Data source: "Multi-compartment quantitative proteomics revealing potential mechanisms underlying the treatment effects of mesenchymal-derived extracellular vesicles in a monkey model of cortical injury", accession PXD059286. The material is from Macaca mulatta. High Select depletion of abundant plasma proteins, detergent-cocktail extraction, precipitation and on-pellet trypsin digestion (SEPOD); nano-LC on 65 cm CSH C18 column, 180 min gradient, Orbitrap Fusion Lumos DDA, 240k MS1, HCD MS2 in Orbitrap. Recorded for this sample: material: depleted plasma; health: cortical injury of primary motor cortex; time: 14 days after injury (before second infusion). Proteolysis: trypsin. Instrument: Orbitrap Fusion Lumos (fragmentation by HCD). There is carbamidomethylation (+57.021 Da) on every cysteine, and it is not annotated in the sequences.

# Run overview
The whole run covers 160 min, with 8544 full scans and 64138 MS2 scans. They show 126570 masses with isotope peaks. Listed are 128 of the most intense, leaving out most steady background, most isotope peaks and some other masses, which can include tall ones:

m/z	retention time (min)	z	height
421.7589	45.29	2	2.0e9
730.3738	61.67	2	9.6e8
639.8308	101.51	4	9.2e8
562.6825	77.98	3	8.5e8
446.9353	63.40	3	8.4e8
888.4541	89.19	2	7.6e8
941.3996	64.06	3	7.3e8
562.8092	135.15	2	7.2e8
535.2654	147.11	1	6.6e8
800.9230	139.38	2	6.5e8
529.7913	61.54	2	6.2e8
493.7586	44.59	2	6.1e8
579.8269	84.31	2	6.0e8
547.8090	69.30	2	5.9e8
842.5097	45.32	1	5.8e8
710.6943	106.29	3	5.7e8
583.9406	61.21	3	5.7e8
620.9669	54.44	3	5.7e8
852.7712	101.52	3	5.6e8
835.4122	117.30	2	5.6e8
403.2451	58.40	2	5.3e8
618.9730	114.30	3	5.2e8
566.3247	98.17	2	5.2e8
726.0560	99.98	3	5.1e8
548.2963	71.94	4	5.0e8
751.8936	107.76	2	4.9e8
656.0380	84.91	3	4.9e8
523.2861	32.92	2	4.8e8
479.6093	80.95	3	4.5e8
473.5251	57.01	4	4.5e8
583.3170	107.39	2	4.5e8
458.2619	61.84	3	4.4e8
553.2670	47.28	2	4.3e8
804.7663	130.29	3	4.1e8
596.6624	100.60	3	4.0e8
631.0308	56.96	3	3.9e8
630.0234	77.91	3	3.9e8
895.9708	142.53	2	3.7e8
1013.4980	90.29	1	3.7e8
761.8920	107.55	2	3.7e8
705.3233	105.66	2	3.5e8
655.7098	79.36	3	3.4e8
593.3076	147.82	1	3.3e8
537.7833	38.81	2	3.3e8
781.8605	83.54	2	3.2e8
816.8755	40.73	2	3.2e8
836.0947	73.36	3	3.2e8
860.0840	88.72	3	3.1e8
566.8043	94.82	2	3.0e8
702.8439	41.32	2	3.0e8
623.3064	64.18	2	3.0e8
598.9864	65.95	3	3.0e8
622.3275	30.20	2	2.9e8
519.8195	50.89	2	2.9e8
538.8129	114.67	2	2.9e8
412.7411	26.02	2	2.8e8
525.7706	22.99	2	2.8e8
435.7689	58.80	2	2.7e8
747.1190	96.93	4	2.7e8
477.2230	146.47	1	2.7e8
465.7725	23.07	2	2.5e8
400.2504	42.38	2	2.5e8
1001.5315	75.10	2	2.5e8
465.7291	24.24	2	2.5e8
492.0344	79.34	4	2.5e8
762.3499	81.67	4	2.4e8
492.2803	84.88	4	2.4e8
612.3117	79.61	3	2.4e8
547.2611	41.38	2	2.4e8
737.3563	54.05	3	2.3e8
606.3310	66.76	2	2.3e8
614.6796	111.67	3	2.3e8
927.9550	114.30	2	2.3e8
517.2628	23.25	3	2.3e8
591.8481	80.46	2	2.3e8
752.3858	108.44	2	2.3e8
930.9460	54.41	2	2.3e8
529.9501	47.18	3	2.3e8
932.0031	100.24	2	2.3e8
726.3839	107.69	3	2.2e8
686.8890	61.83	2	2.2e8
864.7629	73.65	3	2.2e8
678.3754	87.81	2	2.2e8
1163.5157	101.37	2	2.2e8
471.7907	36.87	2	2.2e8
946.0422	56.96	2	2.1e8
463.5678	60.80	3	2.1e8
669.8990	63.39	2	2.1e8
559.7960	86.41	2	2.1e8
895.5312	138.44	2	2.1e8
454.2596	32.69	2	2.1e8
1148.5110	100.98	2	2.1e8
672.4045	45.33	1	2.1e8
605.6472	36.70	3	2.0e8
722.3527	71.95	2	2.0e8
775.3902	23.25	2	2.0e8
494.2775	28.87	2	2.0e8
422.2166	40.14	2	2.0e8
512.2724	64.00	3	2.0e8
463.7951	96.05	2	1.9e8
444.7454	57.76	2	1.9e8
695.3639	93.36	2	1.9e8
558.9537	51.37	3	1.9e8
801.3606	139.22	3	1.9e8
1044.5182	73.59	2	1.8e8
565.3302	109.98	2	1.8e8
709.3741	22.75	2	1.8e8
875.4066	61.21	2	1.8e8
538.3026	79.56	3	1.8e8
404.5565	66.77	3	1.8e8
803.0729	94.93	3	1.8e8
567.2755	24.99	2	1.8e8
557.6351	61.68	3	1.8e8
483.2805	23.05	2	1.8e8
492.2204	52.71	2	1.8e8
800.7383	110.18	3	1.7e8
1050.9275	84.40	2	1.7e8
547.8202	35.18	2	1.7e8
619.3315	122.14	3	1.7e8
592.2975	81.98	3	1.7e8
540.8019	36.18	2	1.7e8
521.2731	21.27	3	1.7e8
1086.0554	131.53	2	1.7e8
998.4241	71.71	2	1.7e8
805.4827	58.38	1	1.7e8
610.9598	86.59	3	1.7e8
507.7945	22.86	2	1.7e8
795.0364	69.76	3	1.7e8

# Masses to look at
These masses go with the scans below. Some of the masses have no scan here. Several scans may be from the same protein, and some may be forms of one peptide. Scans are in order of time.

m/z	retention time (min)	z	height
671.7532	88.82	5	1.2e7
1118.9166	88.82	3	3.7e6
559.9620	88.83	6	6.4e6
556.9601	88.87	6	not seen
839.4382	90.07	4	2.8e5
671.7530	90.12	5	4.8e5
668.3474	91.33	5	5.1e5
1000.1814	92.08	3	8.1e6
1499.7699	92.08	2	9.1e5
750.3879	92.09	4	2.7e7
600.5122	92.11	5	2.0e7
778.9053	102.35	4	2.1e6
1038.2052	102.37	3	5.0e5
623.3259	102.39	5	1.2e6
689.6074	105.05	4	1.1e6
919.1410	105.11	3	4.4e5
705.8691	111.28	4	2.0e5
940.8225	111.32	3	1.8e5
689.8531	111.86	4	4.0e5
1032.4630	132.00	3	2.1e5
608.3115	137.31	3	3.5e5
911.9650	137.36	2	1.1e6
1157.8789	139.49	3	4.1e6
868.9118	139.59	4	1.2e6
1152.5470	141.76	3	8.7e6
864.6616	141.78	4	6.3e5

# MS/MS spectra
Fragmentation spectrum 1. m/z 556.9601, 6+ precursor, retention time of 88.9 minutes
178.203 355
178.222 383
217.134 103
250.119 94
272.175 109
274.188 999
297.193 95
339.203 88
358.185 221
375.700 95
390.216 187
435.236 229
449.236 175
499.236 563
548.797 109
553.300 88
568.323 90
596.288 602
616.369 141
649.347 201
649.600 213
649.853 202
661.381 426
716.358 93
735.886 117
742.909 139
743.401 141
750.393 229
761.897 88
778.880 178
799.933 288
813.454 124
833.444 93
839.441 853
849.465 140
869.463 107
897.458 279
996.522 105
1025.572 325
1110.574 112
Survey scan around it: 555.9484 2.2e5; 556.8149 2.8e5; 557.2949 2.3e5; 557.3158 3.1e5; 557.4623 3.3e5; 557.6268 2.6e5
Peptide call: (-18.01)-EVKCPFPLRPDNGFVNYPAKPVLYYKDK 40%
From: Beta-2-glycoprotein 1 (EGK_08894, G7NJA8), if the peptide is right
Peaks accounted for: b4++ at 250.119, PAK internal at 297.193, b3 at 339.203, b4 at 499.236, y4 at 553.300, y9-H2O++ at 568.323, b5 at 596.288, y11++ at 661.381, y5 at 716.358, y12++ at 742.909, y13++ at 799.933, y14++ at 849.465, y8 at 1025.572

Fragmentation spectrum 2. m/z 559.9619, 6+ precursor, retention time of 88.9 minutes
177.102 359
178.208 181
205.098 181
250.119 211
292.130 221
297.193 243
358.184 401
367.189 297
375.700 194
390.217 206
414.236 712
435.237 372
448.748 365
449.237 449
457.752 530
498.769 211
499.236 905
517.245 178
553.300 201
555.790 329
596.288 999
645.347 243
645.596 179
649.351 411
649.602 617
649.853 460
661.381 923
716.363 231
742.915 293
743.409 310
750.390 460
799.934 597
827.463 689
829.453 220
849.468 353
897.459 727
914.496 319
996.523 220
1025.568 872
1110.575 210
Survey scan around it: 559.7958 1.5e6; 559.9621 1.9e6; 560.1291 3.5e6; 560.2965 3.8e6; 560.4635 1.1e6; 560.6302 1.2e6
Peptide call: EVKCPFPLRPDNGFVNYPAKPVLYYKDK 90%
From: Beta-2-glycoprotein 1 (EGK_08894, G7NJA8)
Peaks accounted for: GF-CO internal at 177.102, GF internal at 205.098, b4-H2O++ at 250.119, PAK internal at 297.193, b4-H2O at 499.236, b4 at 517.245, y4 at 553.300, b9-NH3++ at 555.790, b5-H2O at 596.288, y11++ at 661.381, y5 at 716.363, y12++ at 742.915, y13++ at 799.934, y6 at 829.453, y14++ at 849.468, y23+++ at 914.496, y8 at 1025.568, b9-NH3 at 1110.575

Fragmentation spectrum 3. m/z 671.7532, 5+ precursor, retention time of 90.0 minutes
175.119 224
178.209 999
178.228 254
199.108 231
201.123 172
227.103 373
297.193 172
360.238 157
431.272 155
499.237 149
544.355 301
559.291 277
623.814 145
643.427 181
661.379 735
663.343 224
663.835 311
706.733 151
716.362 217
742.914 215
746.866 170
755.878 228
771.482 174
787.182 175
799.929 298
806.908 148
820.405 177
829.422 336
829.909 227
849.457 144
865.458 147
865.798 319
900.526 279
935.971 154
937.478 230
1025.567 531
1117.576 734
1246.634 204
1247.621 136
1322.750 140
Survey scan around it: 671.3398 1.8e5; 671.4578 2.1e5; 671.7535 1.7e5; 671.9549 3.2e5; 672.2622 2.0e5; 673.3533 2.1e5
The same neutral mass as scan 2, in a different charge state. The peaks in common include scan 2's y5, y8, y11++, y12++, y13++ and y14++.
Peptide call: EVKCPFPLRPDNGFVNYPAKPVLYYKDK 90%
From: Beta-2-glycoprotein 1 (EGK_08894, G7NJA8)
Peaks accounted for: a2 at 201.123, PAK internal at 297.193, b4-H2O at 499.237, y11++ at 661.379, y5 at 716.362, y12++ at 742.914, b13-H2O++ at 746.866, b13++ at 755.878, y13++ at 799.929, b14-H2O++ at 820.405, b14++ at 829.422, y14++ at 849.457, y22+++ at 865.458, y22+++ M+1 at 865.798, b16++ at 935.971, y8 at 1025.567

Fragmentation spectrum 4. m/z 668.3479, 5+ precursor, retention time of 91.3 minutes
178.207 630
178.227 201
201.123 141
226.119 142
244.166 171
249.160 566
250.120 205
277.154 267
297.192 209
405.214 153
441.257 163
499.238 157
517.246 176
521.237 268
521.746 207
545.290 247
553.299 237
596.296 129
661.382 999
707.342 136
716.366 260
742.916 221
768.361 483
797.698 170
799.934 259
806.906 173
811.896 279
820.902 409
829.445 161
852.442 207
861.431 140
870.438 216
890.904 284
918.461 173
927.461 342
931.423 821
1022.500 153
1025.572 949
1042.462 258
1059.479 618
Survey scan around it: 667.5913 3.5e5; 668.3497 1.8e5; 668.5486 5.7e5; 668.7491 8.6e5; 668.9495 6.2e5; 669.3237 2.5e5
Peptide call: EVKCPFPLRPDN(-17.03)GFVNYPAKPVLYYKDK 35%
From: Beta-2-glycoprotein 1 (EGK_08894, G7NJA8), if the peptide is right
Peaks accounted for: a2 at 201.123, b4-H2O++ at 250.120, y4++ at 277.154, PAK internal at 297.192, y11+++ at 441.257, b4-H2O at 499.238, b4 at 517.246, y4 at 553.299, b5-H2O at 596.296, y11++ at 661.382, y5 at 716.366, y12++ at 742.916, y13++ at 799.934, b14-H2O++ at 811.896, b14++ at 820.902, y6 at 829.445, b15-H2O++ at 861.431, b15++ at 870.438, b16-H2O++ at 918.461, b16++ at 927.461, y8 at 1025.572

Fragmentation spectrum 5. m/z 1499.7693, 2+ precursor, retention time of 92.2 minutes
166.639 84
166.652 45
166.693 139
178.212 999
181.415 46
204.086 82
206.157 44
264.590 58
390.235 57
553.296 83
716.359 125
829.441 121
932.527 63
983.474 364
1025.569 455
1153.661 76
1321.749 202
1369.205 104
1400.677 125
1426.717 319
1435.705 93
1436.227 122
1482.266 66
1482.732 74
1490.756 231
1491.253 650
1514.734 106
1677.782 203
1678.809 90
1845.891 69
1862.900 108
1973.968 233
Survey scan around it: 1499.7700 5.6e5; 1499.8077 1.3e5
Against scan 2, this peptide measures about 356.20 Da lighter. Recurring here: that scan's y4, y5, y6 and y8.
Peptide call: CPFPLRPDNGFVNYPAKPVLYYKDK 99%
From: Beta-2-glycoprotein 1 (EGK_08894, G7NJA8)
Peaks accounted for: y3 at 390.235, y4 at 553.296, y5 at 716.359, y6 at 829.441, b8 at 983.474, y8 at 1025.569, y9 at 1153.661, y11 at 1321.749, b23++ at 1369.205, b12 at 1400.677, b24++ at 1426.717, precursor-H2O++ at 1490.756, precursor-NH3++ at 1491.253, b13 at 1514.734, b14 at 1677.782, b16 at 1845.891, b17 at 1973.968

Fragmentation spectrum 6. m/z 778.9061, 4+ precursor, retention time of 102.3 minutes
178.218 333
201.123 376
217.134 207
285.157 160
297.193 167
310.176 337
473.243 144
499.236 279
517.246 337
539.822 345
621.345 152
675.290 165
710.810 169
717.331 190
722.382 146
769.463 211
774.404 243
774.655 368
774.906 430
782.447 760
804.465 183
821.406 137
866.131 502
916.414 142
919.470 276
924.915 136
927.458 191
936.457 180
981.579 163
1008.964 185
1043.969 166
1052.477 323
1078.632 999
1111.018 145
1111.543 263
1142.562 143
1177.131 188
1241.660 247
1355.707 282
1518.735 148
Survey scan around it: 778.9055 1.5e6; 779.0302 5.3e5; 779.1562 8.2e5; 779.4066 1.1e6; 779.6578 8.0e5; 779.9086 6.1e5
Peptide call: EVKCPFPLRPDN(+0.98)GFVNYPAKPVLYYK 60% or EVKCPFPLRPDNGFVN(+0.98)YPAKPVLYYK 20%
From: Beta-2-glycoprotein 1 (EGK_08894, G7NJA8), if the peptide is right
Peaks accounted for, taking the likeliest candidate: a2 at 201.123, y4-NH3++ at 285.157, PAK internal at 297.193, y2 at 310.176, y3 at 473.243, b4-H2O at 499.236, b4 at 517.246, y9++ at 539.822, y10++ at 621.345, precursor-H2O++++ at 774.404, precursor-NH3++++ at 774.655, precursor-NH3++++ M+1 at 774.906, y6 at 782.447, y22+++ at 866.131, y23+++ at 919.470, b16-H2O++ at 927.458, b16++ at 936.457, y8 at 981.579, y9 at 1078.632, y21-NH3++ at 1241.660

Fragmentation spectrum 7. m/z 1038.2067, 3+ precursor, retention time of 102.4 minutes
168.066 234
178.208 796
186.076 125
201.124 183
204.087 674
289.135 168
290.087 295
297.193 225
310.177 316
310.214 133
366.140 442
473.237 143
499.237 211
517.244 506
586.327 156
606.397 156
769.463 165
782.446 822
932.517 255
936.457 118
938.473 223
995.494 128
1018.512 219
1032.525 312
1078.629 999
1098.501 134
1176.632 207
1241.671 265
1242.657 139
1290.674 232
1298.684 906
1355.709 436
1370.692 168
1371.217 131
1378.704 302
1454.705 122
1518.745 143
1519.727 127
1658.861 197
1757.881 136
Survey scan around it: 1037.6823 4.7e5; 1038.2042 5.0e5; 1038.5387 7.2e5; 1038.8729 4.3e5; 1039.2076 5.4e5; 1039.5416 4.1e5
Peptide call: EVKCPFPLRPDN(+0.98)GFVNYPAKPVLYYK 85%
From: Beta-2-glycoprotein 1 (EGK_08894, G7NJA8)
Peaks accounted for: a2 at 201.124, KC internal at 289.135, PAK internal at 297.193, y2 at 310.177, PVL internal at 310.214, y3 at 473.237, b4-H2O at 499.237, b4 at 517.244, y4 at 586.327, PAKPVL internal at 606.397, y6 at 782.446, b16++ at 936.457, precursor-NH3+++ at 1032.525, y9 at 1078.629, y20++ at 1176.632, y10 at 1241.671, y22++ at 1298.684, y11 at 1355.709, y23++ at 1378.704, b12 at 1454.705, b15 at 1757.881

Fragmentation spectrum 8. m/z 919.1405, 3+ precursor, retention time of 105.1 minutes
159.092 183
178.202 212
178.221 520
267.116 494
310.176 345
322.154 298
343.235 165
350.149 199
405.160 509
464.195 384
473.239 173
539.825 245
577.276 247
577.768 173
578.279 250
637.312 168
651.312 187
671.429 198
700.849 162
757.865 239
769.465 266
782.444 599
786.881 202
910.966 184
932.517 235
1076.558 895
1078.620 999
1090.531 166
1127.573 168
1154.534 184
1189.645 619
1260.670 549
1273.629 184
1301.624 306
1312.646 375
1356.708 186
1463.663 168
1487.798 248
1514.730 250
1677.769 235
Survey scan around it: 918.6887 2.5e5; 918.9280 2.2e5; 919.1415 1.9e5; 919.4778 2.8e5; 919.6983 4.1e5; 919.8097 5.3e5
Against scan 5, this peptide measures about 243.12 Da lighter. Recurring here: that scan's b13 and b14. Moved by the same mass: that scan's y4 to 310.176 (y2 here), y5 to 473.239 (y3 here), y8 to 782.444 (y6 here), y11 to 1078.620 (y9 here).
Peptide call: CPFPLRPDNGFVNYPAKPVLYYK 90%
From: Beta-2-glycoprotein 1 (EGK_08894, G7NJA8)
Peaks accounted for: y2 at 310.176, b3 at 405.160, y3 at 473.239, y9++ at 539.825, b10++ at 577.768, b11++ at 651.312, b12++ at 700.849, b13++ at 757.865, y6 at 782.444, b19-H2O++ at 1076.558, y9 at 1078.620, b10 at 1154.534, b11 at 1301.624, b13 at 1514.730, b14 at 1677.769

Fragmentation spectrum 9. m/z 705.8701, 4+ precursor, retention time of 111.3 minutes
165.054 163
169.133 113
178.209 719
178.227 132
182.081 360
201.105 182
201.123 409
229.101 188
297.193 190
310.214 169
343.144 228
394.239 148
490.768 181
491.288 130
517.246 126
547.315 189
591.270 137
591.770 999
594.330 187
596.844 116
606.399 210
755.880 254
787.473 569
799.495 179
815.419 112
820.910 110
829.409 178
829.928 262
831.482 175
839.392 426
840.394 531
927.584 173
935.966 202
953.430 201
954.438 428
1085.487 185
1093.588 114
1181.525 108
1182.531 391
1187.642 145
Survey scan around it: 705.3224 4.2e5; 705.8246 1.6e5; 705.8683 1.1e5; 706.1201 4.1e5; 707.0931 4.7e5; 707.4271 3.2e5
Compared with scan 2, this peptide measures about 534.28 Da lighter. The peaks in common include that scan's b4. Moved by the same mass: scan 2's y5 to 182.081 (y1 here), y8 to 491.288 (y4 here).
Peptide call: EVKCPFPLRPDNGFVNYPAKPVLY 90%
From: Beta-2-glycoprotein 1 (EGK_08894, G7NJA8)
Peaks accounted for: y1 at 182.081, a2 at 201.123, PAK internal at 297.193, PVL internal at 310.214, y3 at 394.239, y4 at 491.288, b4 at 517.246, PAKPVL internal at 606.399, b13++ at 755.880, y7 at 787.473, b14-NH3++ at 820.910, b14++ at 829.409, b16++ at 935.966

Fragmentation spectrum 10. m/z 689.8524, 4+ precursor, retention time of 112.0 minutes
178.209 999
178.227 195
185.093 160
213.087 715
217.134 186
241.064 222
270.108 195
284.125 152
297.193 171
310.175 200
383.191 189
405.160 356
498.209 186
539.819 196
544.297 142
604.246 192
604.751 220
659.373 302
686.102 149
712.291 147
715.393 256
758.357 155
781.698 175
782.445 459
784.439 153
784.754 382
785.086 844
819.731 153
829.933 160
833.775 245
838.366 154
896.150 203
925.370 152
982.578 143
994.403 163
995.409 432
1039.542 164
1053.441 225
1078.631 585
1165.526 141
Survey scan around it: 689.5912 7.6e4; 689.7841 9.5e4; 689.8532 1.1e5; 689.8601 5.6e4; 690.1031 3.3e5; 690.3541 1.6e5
Relative to scan 8, the neutral mass is about 0.98 Da heavier. Shared peaks include that scan's b3, y2, y6, y9 and y9++. Shifted by that mass, divided by the ion's charge: scan 8's b13++ to 758.357.
Peptide call: CPFPLRPDN(+0.98)GFVNYPAKPVLYYK 75% or CPFPLRPDNGFVN(+0.98)YPAKPVLYYK 10%
From: Beta-2-glycoprotein 1 (EGK_08894, G7NJA8)
Peaks accounted for, taking the likeliest candidate: PAK internal at 297.193, y2 at 310.175, b3 at 405.160, y9++ at 539.819, b13++ at 758.357, y6 at 782.445, y20+++ at 784.754, y20+++ M+1 at 785.086, y21+++ at 833.775, y9 at 1078.631

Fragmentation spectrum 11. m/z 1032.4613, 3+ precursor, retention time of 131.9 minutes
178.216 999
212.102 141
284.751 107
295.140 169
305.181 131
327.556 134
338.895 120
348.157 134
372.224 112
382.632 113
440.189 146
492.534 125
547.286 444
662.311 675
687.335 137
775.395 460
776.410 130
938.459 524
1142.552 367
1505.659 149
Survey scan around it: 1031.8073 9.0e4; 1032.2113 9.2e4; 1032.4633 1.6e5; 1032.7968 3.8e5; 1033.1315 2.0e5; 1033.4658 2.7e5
Peptide call: YTTFEYPNTINFSCNTGFYLN(+0.98)GANSAK 60%
From: Beta-2-glycoprotein 1 (EGK_08894, G7NJA8), if the peptide is right
Peaks accounted for: PN internal at 212.102, y3 at 305.181, b3-H2O at 348.157, y6 at 547.286, y7 at 662.311, y8 at 775.395, y9 at 938.459, y11 at 1142.552

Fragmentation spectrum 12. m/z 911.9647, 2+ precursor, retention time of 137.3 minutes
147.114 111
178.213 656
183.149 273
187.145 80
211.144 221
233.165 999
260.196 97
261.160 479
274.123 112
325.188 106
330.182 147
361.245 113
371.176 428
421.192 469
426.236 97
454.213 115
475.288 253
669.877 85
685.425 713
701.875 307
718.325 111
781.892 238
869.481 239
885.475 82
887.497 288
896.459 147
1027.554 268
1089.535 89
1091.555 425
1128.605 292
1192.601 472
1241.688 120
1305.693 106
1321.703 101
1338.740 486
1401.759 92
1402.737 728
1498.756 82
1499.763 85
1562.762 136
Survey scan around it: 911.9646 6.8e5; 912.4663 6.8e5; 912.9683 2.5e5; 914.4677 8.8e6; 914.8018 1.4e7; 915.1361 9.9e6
Peptide call: FICPLTGM(+15.99)W(+15.99)PINTLK 90%
From: Beta-2-glycoprotein 1 (EGK_08894, G7NJA8)
Peaks accounted for: y1 at 147.114, PL-CO internal at 183.149, PL internal at 211.144, a2 at 233.165, y2 at 260.196, b2 at 261.160, IC internal at 274.123, PIN internal at 325.188, y3 at 361.245, ICP internal at 371.176, b3 at 421.192, PINT internal at 426.236, y4 at 475.288, y12-CH4SO++ at 669.877, y6 at 685.425, y12++ at 701.875, PLTGM(+15.99)W(+15.99) internal at 718.325, y13++ at 781.892, y7-H2O at 869.481, y7 at 887.497, y9-CH4SO at 1027.554, y9 at 1091.555, y10-CH4SO at 1128.605, y10 at 1192.601, y11-CH4SO at 1241.688, y11 at 1305.693, y12-CH4SO at 1338.740, y12 at 1402.737, y13 at 1562.762

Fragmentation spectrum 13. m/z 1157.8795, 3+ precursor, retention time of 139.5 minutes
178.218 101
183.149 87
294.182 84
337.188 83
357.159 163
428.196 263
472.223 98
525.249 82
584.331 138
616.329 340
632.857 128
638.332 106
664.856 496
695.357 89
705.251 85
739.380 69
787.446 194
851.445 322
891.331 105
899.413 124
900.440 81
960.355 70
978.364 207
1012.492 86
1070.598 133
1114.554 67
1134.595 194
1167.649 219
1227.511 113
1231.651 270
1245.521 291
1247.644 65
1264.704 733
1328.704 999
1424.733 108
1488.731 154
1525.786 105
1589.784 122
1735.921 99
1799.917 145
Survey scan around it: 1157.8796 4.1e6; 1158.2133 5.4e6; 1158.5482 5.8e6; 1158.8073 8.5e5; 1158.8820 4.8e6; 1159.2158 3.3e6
Peptide call: CTEEGQWSPGIPVCAPITCPPPSVPM(+15.99)FATLR 90%
From: Beta-2-glycoprotein 1 (EGK_08894, G7NJA8)
Peaks accounted for: PVC internal at 357.159, WSPG internal at 428.196, PITC internal at 472.223, PVCAP internal at 525.249, y11-CH4SO++ at 584.331, y11++ at 616.329, y12-CH4SO++ at 632.857, PVCAPI internal at 638.332, y12++ at 664.856, b6 at 705.251, y7-CH4SO at 787.446, y7 at 851.445, b7 at 891.331, b8-H2O at 960.355, b8 at 978.364, y10-CH4SO at 1070.598, y10 at 1134.595, y11-CH4SO at 1167.649, b11-H2O at 1227.511, y11 at 1231.651, b11 at 1245.521, y23++ at 1247.644, y12-CH4SO at 1264.704, y12 at 1328.704, y13-CH4SO at 1424.733, y13 at 1488.731, y14-CH4SO at 1525.786, y14 at 1589.784, y16-CH4SO at 1735.921, y16 at 1799.917

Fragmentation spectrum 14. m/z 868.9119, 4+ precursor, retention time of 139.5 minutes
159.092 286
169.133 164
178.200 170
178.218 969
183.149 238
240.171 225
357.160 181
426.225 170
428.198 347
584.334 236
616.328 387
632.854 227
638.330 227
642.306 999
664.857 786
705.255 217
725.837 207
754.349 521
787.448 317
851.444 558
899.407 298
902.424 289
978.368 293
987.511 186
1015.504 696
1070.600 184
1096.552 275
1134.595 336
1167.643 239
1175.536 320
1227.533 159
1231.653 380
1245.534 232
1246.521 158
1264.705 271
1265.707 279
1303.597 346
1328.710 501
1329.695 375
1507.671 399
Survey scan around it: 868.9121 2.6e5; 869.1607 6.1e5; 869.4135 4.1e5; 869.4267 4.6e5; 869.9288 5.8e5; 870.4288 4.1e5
Peptide call: CTEEGQWSPGIPVCAPITCPPPSVPM(+15.99)FATLR with an M+1 precursor 55%
From: Beta-2-glycoprotein 1 (EGK_08894, G7NJA8), if the peptide is right
Peaks accounted for: imm(W) at 159.092, PVC internal at 357.160, y7++ at 426.225, PVCA internal at 428.198, y11-CH4SO++ at 584.334, y11++ at 616.328, y12-CH4SO++ at 632.854, PVCAPI internal at 638.330, y12++ at 664.857, b6 at 705.255, y7-CH4SO at 787.448, y7 at 851.444, b8 at 978.368, y10-CH4SO at 1070.600, y10 at 1134.595, b11-H2O at 1227.533, y11 at 1231.653, b11 at 1245.534, y12-CH4SO at 1264.705, y12-CH4SO M+1 at 1265.707, y12 at 1328.710

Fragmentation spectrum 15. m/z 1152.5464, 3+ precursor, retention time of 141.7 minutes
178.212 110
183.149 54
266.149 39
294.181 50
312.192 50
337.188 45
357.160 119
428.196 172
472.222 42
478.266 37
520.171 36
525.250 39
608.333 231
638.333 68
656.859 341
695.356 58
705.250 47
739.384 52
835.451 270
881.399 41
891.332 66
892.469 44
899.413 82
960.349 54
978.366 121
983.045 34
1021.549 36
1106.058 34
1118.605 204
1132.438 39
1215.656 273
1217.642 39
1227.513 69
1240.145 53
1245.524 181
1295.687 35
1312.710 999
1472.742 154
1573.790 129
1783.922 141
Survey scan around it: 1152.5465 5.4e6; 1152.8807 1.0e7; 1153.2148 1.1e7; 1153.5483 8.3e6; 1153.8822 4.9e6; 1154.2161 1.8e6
Compared with scan 13, this peptide measures about 16.00 Da lighter. The peaks in common include scan 13's b6, b7, b8 and b11. Shifted by that mass, divided by the ion's charge: that scan's y7 to 835.451, y10 to 1118.605, y11 to 1215.656, y11++ to 608.333, y12 to 1312.710.
Peptide call: CTEEGQWSPGIPVCAPITCPPPSVPMFATLR 90%
From: Beta-2-glycoprotein 1 (EGK_08894, G7NJA8)
Peaks accounted for: PIT-H2O internal at 294.181, PIT internal at 312.192, PVC internal at 357.160, WSPG internal at 428.196, PITC internal at 472.222, PPPSV internal at 478.266, b4 at 520.171, PVCAP internal at 525.250, y11++ at 608.333, PVCAPI internal at 638.333, y12++ at 656.859, b6 at 705.250, y7 at 835.451, b7 at 891.332, y16++ at 892.469, b8-H2O at 960.349, b8 at 978.366, y9 at 1021.549, y20++ at 1106.058, y10 at 1118.605, b10 at 1132.438, y11 at 1215.656, b11-H2O at 1227.513, b11 at 1245.524, y12-NH3 at 1295.687, y12 at 1312.710, y13 at 1472.742, y14 at 1573.790, y16 at 1783.922

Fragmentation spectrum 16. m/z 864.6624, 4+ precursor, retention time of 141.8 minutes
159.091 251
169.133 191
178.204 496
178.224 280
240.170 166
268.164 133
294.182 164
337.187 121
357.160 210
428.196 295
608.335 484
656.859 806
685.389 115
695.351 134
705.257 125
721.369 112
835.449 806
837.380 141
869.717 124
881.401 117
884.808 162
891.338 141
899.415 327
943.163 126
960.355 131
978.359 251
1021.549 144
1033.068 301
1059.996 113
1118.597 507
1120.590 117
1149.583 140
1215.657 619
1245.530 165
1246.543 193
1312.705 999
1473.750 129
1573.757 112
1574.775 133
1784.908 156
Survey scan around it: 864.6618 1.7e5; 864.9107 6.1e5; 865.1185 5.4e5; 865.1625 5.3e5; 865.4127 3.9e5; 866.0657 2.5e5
Same neutral mass as scan 15, in a different charge state and at about the same time. Shared peaks include scan 15's y7, y9, y10, y11, y11++, y12, y12++ and y14.
Peptide call: CTEEGQWSPGIPVCAPITCPPPSVPMFATLR 90%
From: Beta-2-glycoprotein 1 (EGK_08894, G7NJA8)
Peaks accounted for: imm(W) at 159.091, PGI internal at 268.164, PVC internal at 357.160, WSPG internal at 428.196, y11++ at 608.335, y12++ at 656.859, b6 at 705.257, y6-NH3 at 721.369, y7 at 835.449, b7 at 891.338, b8-H2O at 960.355, b8 at 978.359, y9 at 1021.549, y10 at 1118.597, y11 at 1215.657, b11 at 1245.530, b11 M+1 at 1246.543, y12 at 1312.705, y14 at 1573.757

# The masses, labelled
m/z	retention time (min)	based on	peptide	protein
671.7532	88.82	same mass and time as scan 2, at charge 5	EVKCPFPLRPDNGFVNYPAKPVLYYKDK	Beta-2-glycoprotein 1 (G7NJA8)
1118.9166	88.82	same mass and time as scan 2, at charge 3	EVKCPFPLRPDNGFVNYPAKPVLYYKDK	Beta-2-glycoprotein 1 (G7NJA8)
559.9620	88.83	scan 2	EVKCPFPLRPDNGFVNYPAKPVLYYKDK	Beta-2-glycoprotein 1 (G7NJA8)
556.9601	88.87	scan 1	(-18.01)-EVKCPFPLRPDNGFVNYPAKPVLYYKDK (only a guess)	Beta-2-glycoprotein 1 (G7NJA8), if the peptide is right
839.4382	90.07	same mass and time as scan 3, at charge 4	EVKCPFPLRPDNGFVNYPAKPVLYYKDK	Beta-2-glycoprotein 1 (G7NJA8)
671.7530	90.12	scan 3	EVKCPFPLRPDNGFVNYPAKPVLYYKDK	Beta-2-glycoprotein 1 (G7NJA8)
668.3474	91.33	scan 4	EVKCPFPLRPDN(-17.03)GFVNYPAKPVLYYKDK (only a guess)	Beta-2-glycoprotein 1 (G7NJA8), if the peptide is right
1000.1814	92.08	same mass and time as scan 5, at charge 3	CPFPLRPDNGFVNYPAKPVLYYKDK	Beta-2-glycoprotein 1 (G7NJA8)
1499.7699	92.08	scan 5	CPFPLRPDNGFVNYPAKPVLYYKDK	Beta-2-glycoprotein 1 (G7NJA8)
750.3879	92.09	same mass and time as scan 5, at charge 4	CPFPLRPDNGFVNYPAKPVLYYKDK	Beta-2-glycoprotein 1 (G7NJA8)
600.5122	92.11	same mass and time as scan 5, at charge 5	CPFPLRPDNGFVNYPAKPVLYYKDK	Beta-2-glycoprotein 1 (G7NJA8)
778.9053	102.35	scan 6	EVKCPFPLRPDN(+0.98)GFVNYPAKPVLYYK (uncertain)	Beta-2-glycoprotein 1 (G7NJA8), if the peptide is right
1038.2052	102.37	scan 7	EVKCPFPLRPDN(+0.98)GFVNYPAKPVLYYK	Beta-2-glycoprotein 1 (G7NJA8)
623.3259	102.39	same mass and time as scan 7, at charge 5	EVKCPFPLRPDN(+0.98)GFVNYPAKPVLYYK	Beta-2-glycoprotein 1 (G7NJA8)
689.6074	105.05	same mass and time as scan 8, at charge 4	CPFPLRPDNGFVNYPAKPVLYYK	Beta-2-glycoprotein 1 (G7NJA8)
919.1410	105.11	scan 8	CPFPLRPDNGFVNYPAKPVLYYK	Beta-2-glycoprotein 1 (G7NJA8)
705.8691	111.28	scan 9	EVKCPFPLRPDNGFVNYPAKPVLY	Beta-2-glycoprotein 1 (G7NJA8)
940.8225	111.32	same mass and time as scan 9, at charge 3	EVKCPFPLRPDNGFVNYPAKPVLY	Beta-2-glycoprotein 1 (G7NJA8)
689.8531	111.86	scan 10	CPFPLRPDN(+0.98)GFVNYPAKPVLYYK (site uncertain)	Beta-2-glycoprotein 1 (G7NJA8)
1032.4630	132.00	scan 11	YTTFEYPNTINFSCNTGFYLN(+0.98)GANSAK (uncertain)	Beta-2-glycoprotein 1 (G7NJA8), if the peptide is right
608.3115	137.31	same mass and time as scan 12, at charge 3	FICPLTGM(+15.99)W(+15.99)PINTLK	Beta-2-glycoprotein 1 (G7NJA8)
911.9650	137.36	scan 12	FICPLTGM(+15.99)W(+15.99)PINTLK	Beta-2-glycoprotein 1 (G7NJA8)
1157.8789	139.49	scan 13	CTEEGQWSPGIPVCAPITCPPPSVPM(+15.99)FATLR	Beta-2-glycoprotein 1 (G7NJA8)
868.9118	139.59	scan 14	CTEEGQWSPGIPVCAPITCPPPSVPM(+15.99)FATLR with an M+1 precursor (uncertain)	Beta-2-glycoprotein 1 (G7NJA8), if the peptide is right
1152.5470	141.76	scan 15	CTEEGQWSPGIPVCAPITCPPPSVPMFATLR	Beta-2-glycoprotein 1 (G7NJA8)
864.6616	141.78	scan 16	CTEEGQWSPGIPVCAPITCPPPSVPMFATLR	Beta-2-glycoprotein 1 (G7NJA8)

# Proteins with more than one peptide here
- Scans 2, 3, 5, 7, 8, 9, 10, 12, 13, 15 and 16: 7 peptides of Beta-2-glycoprotein 1 (EGK_08894, G7NJA8). These scans cover residues 64-78, 124-154 and 202-229 of its 345 residues. Scans 1, 4, 6, 11 and 14 may belong here too.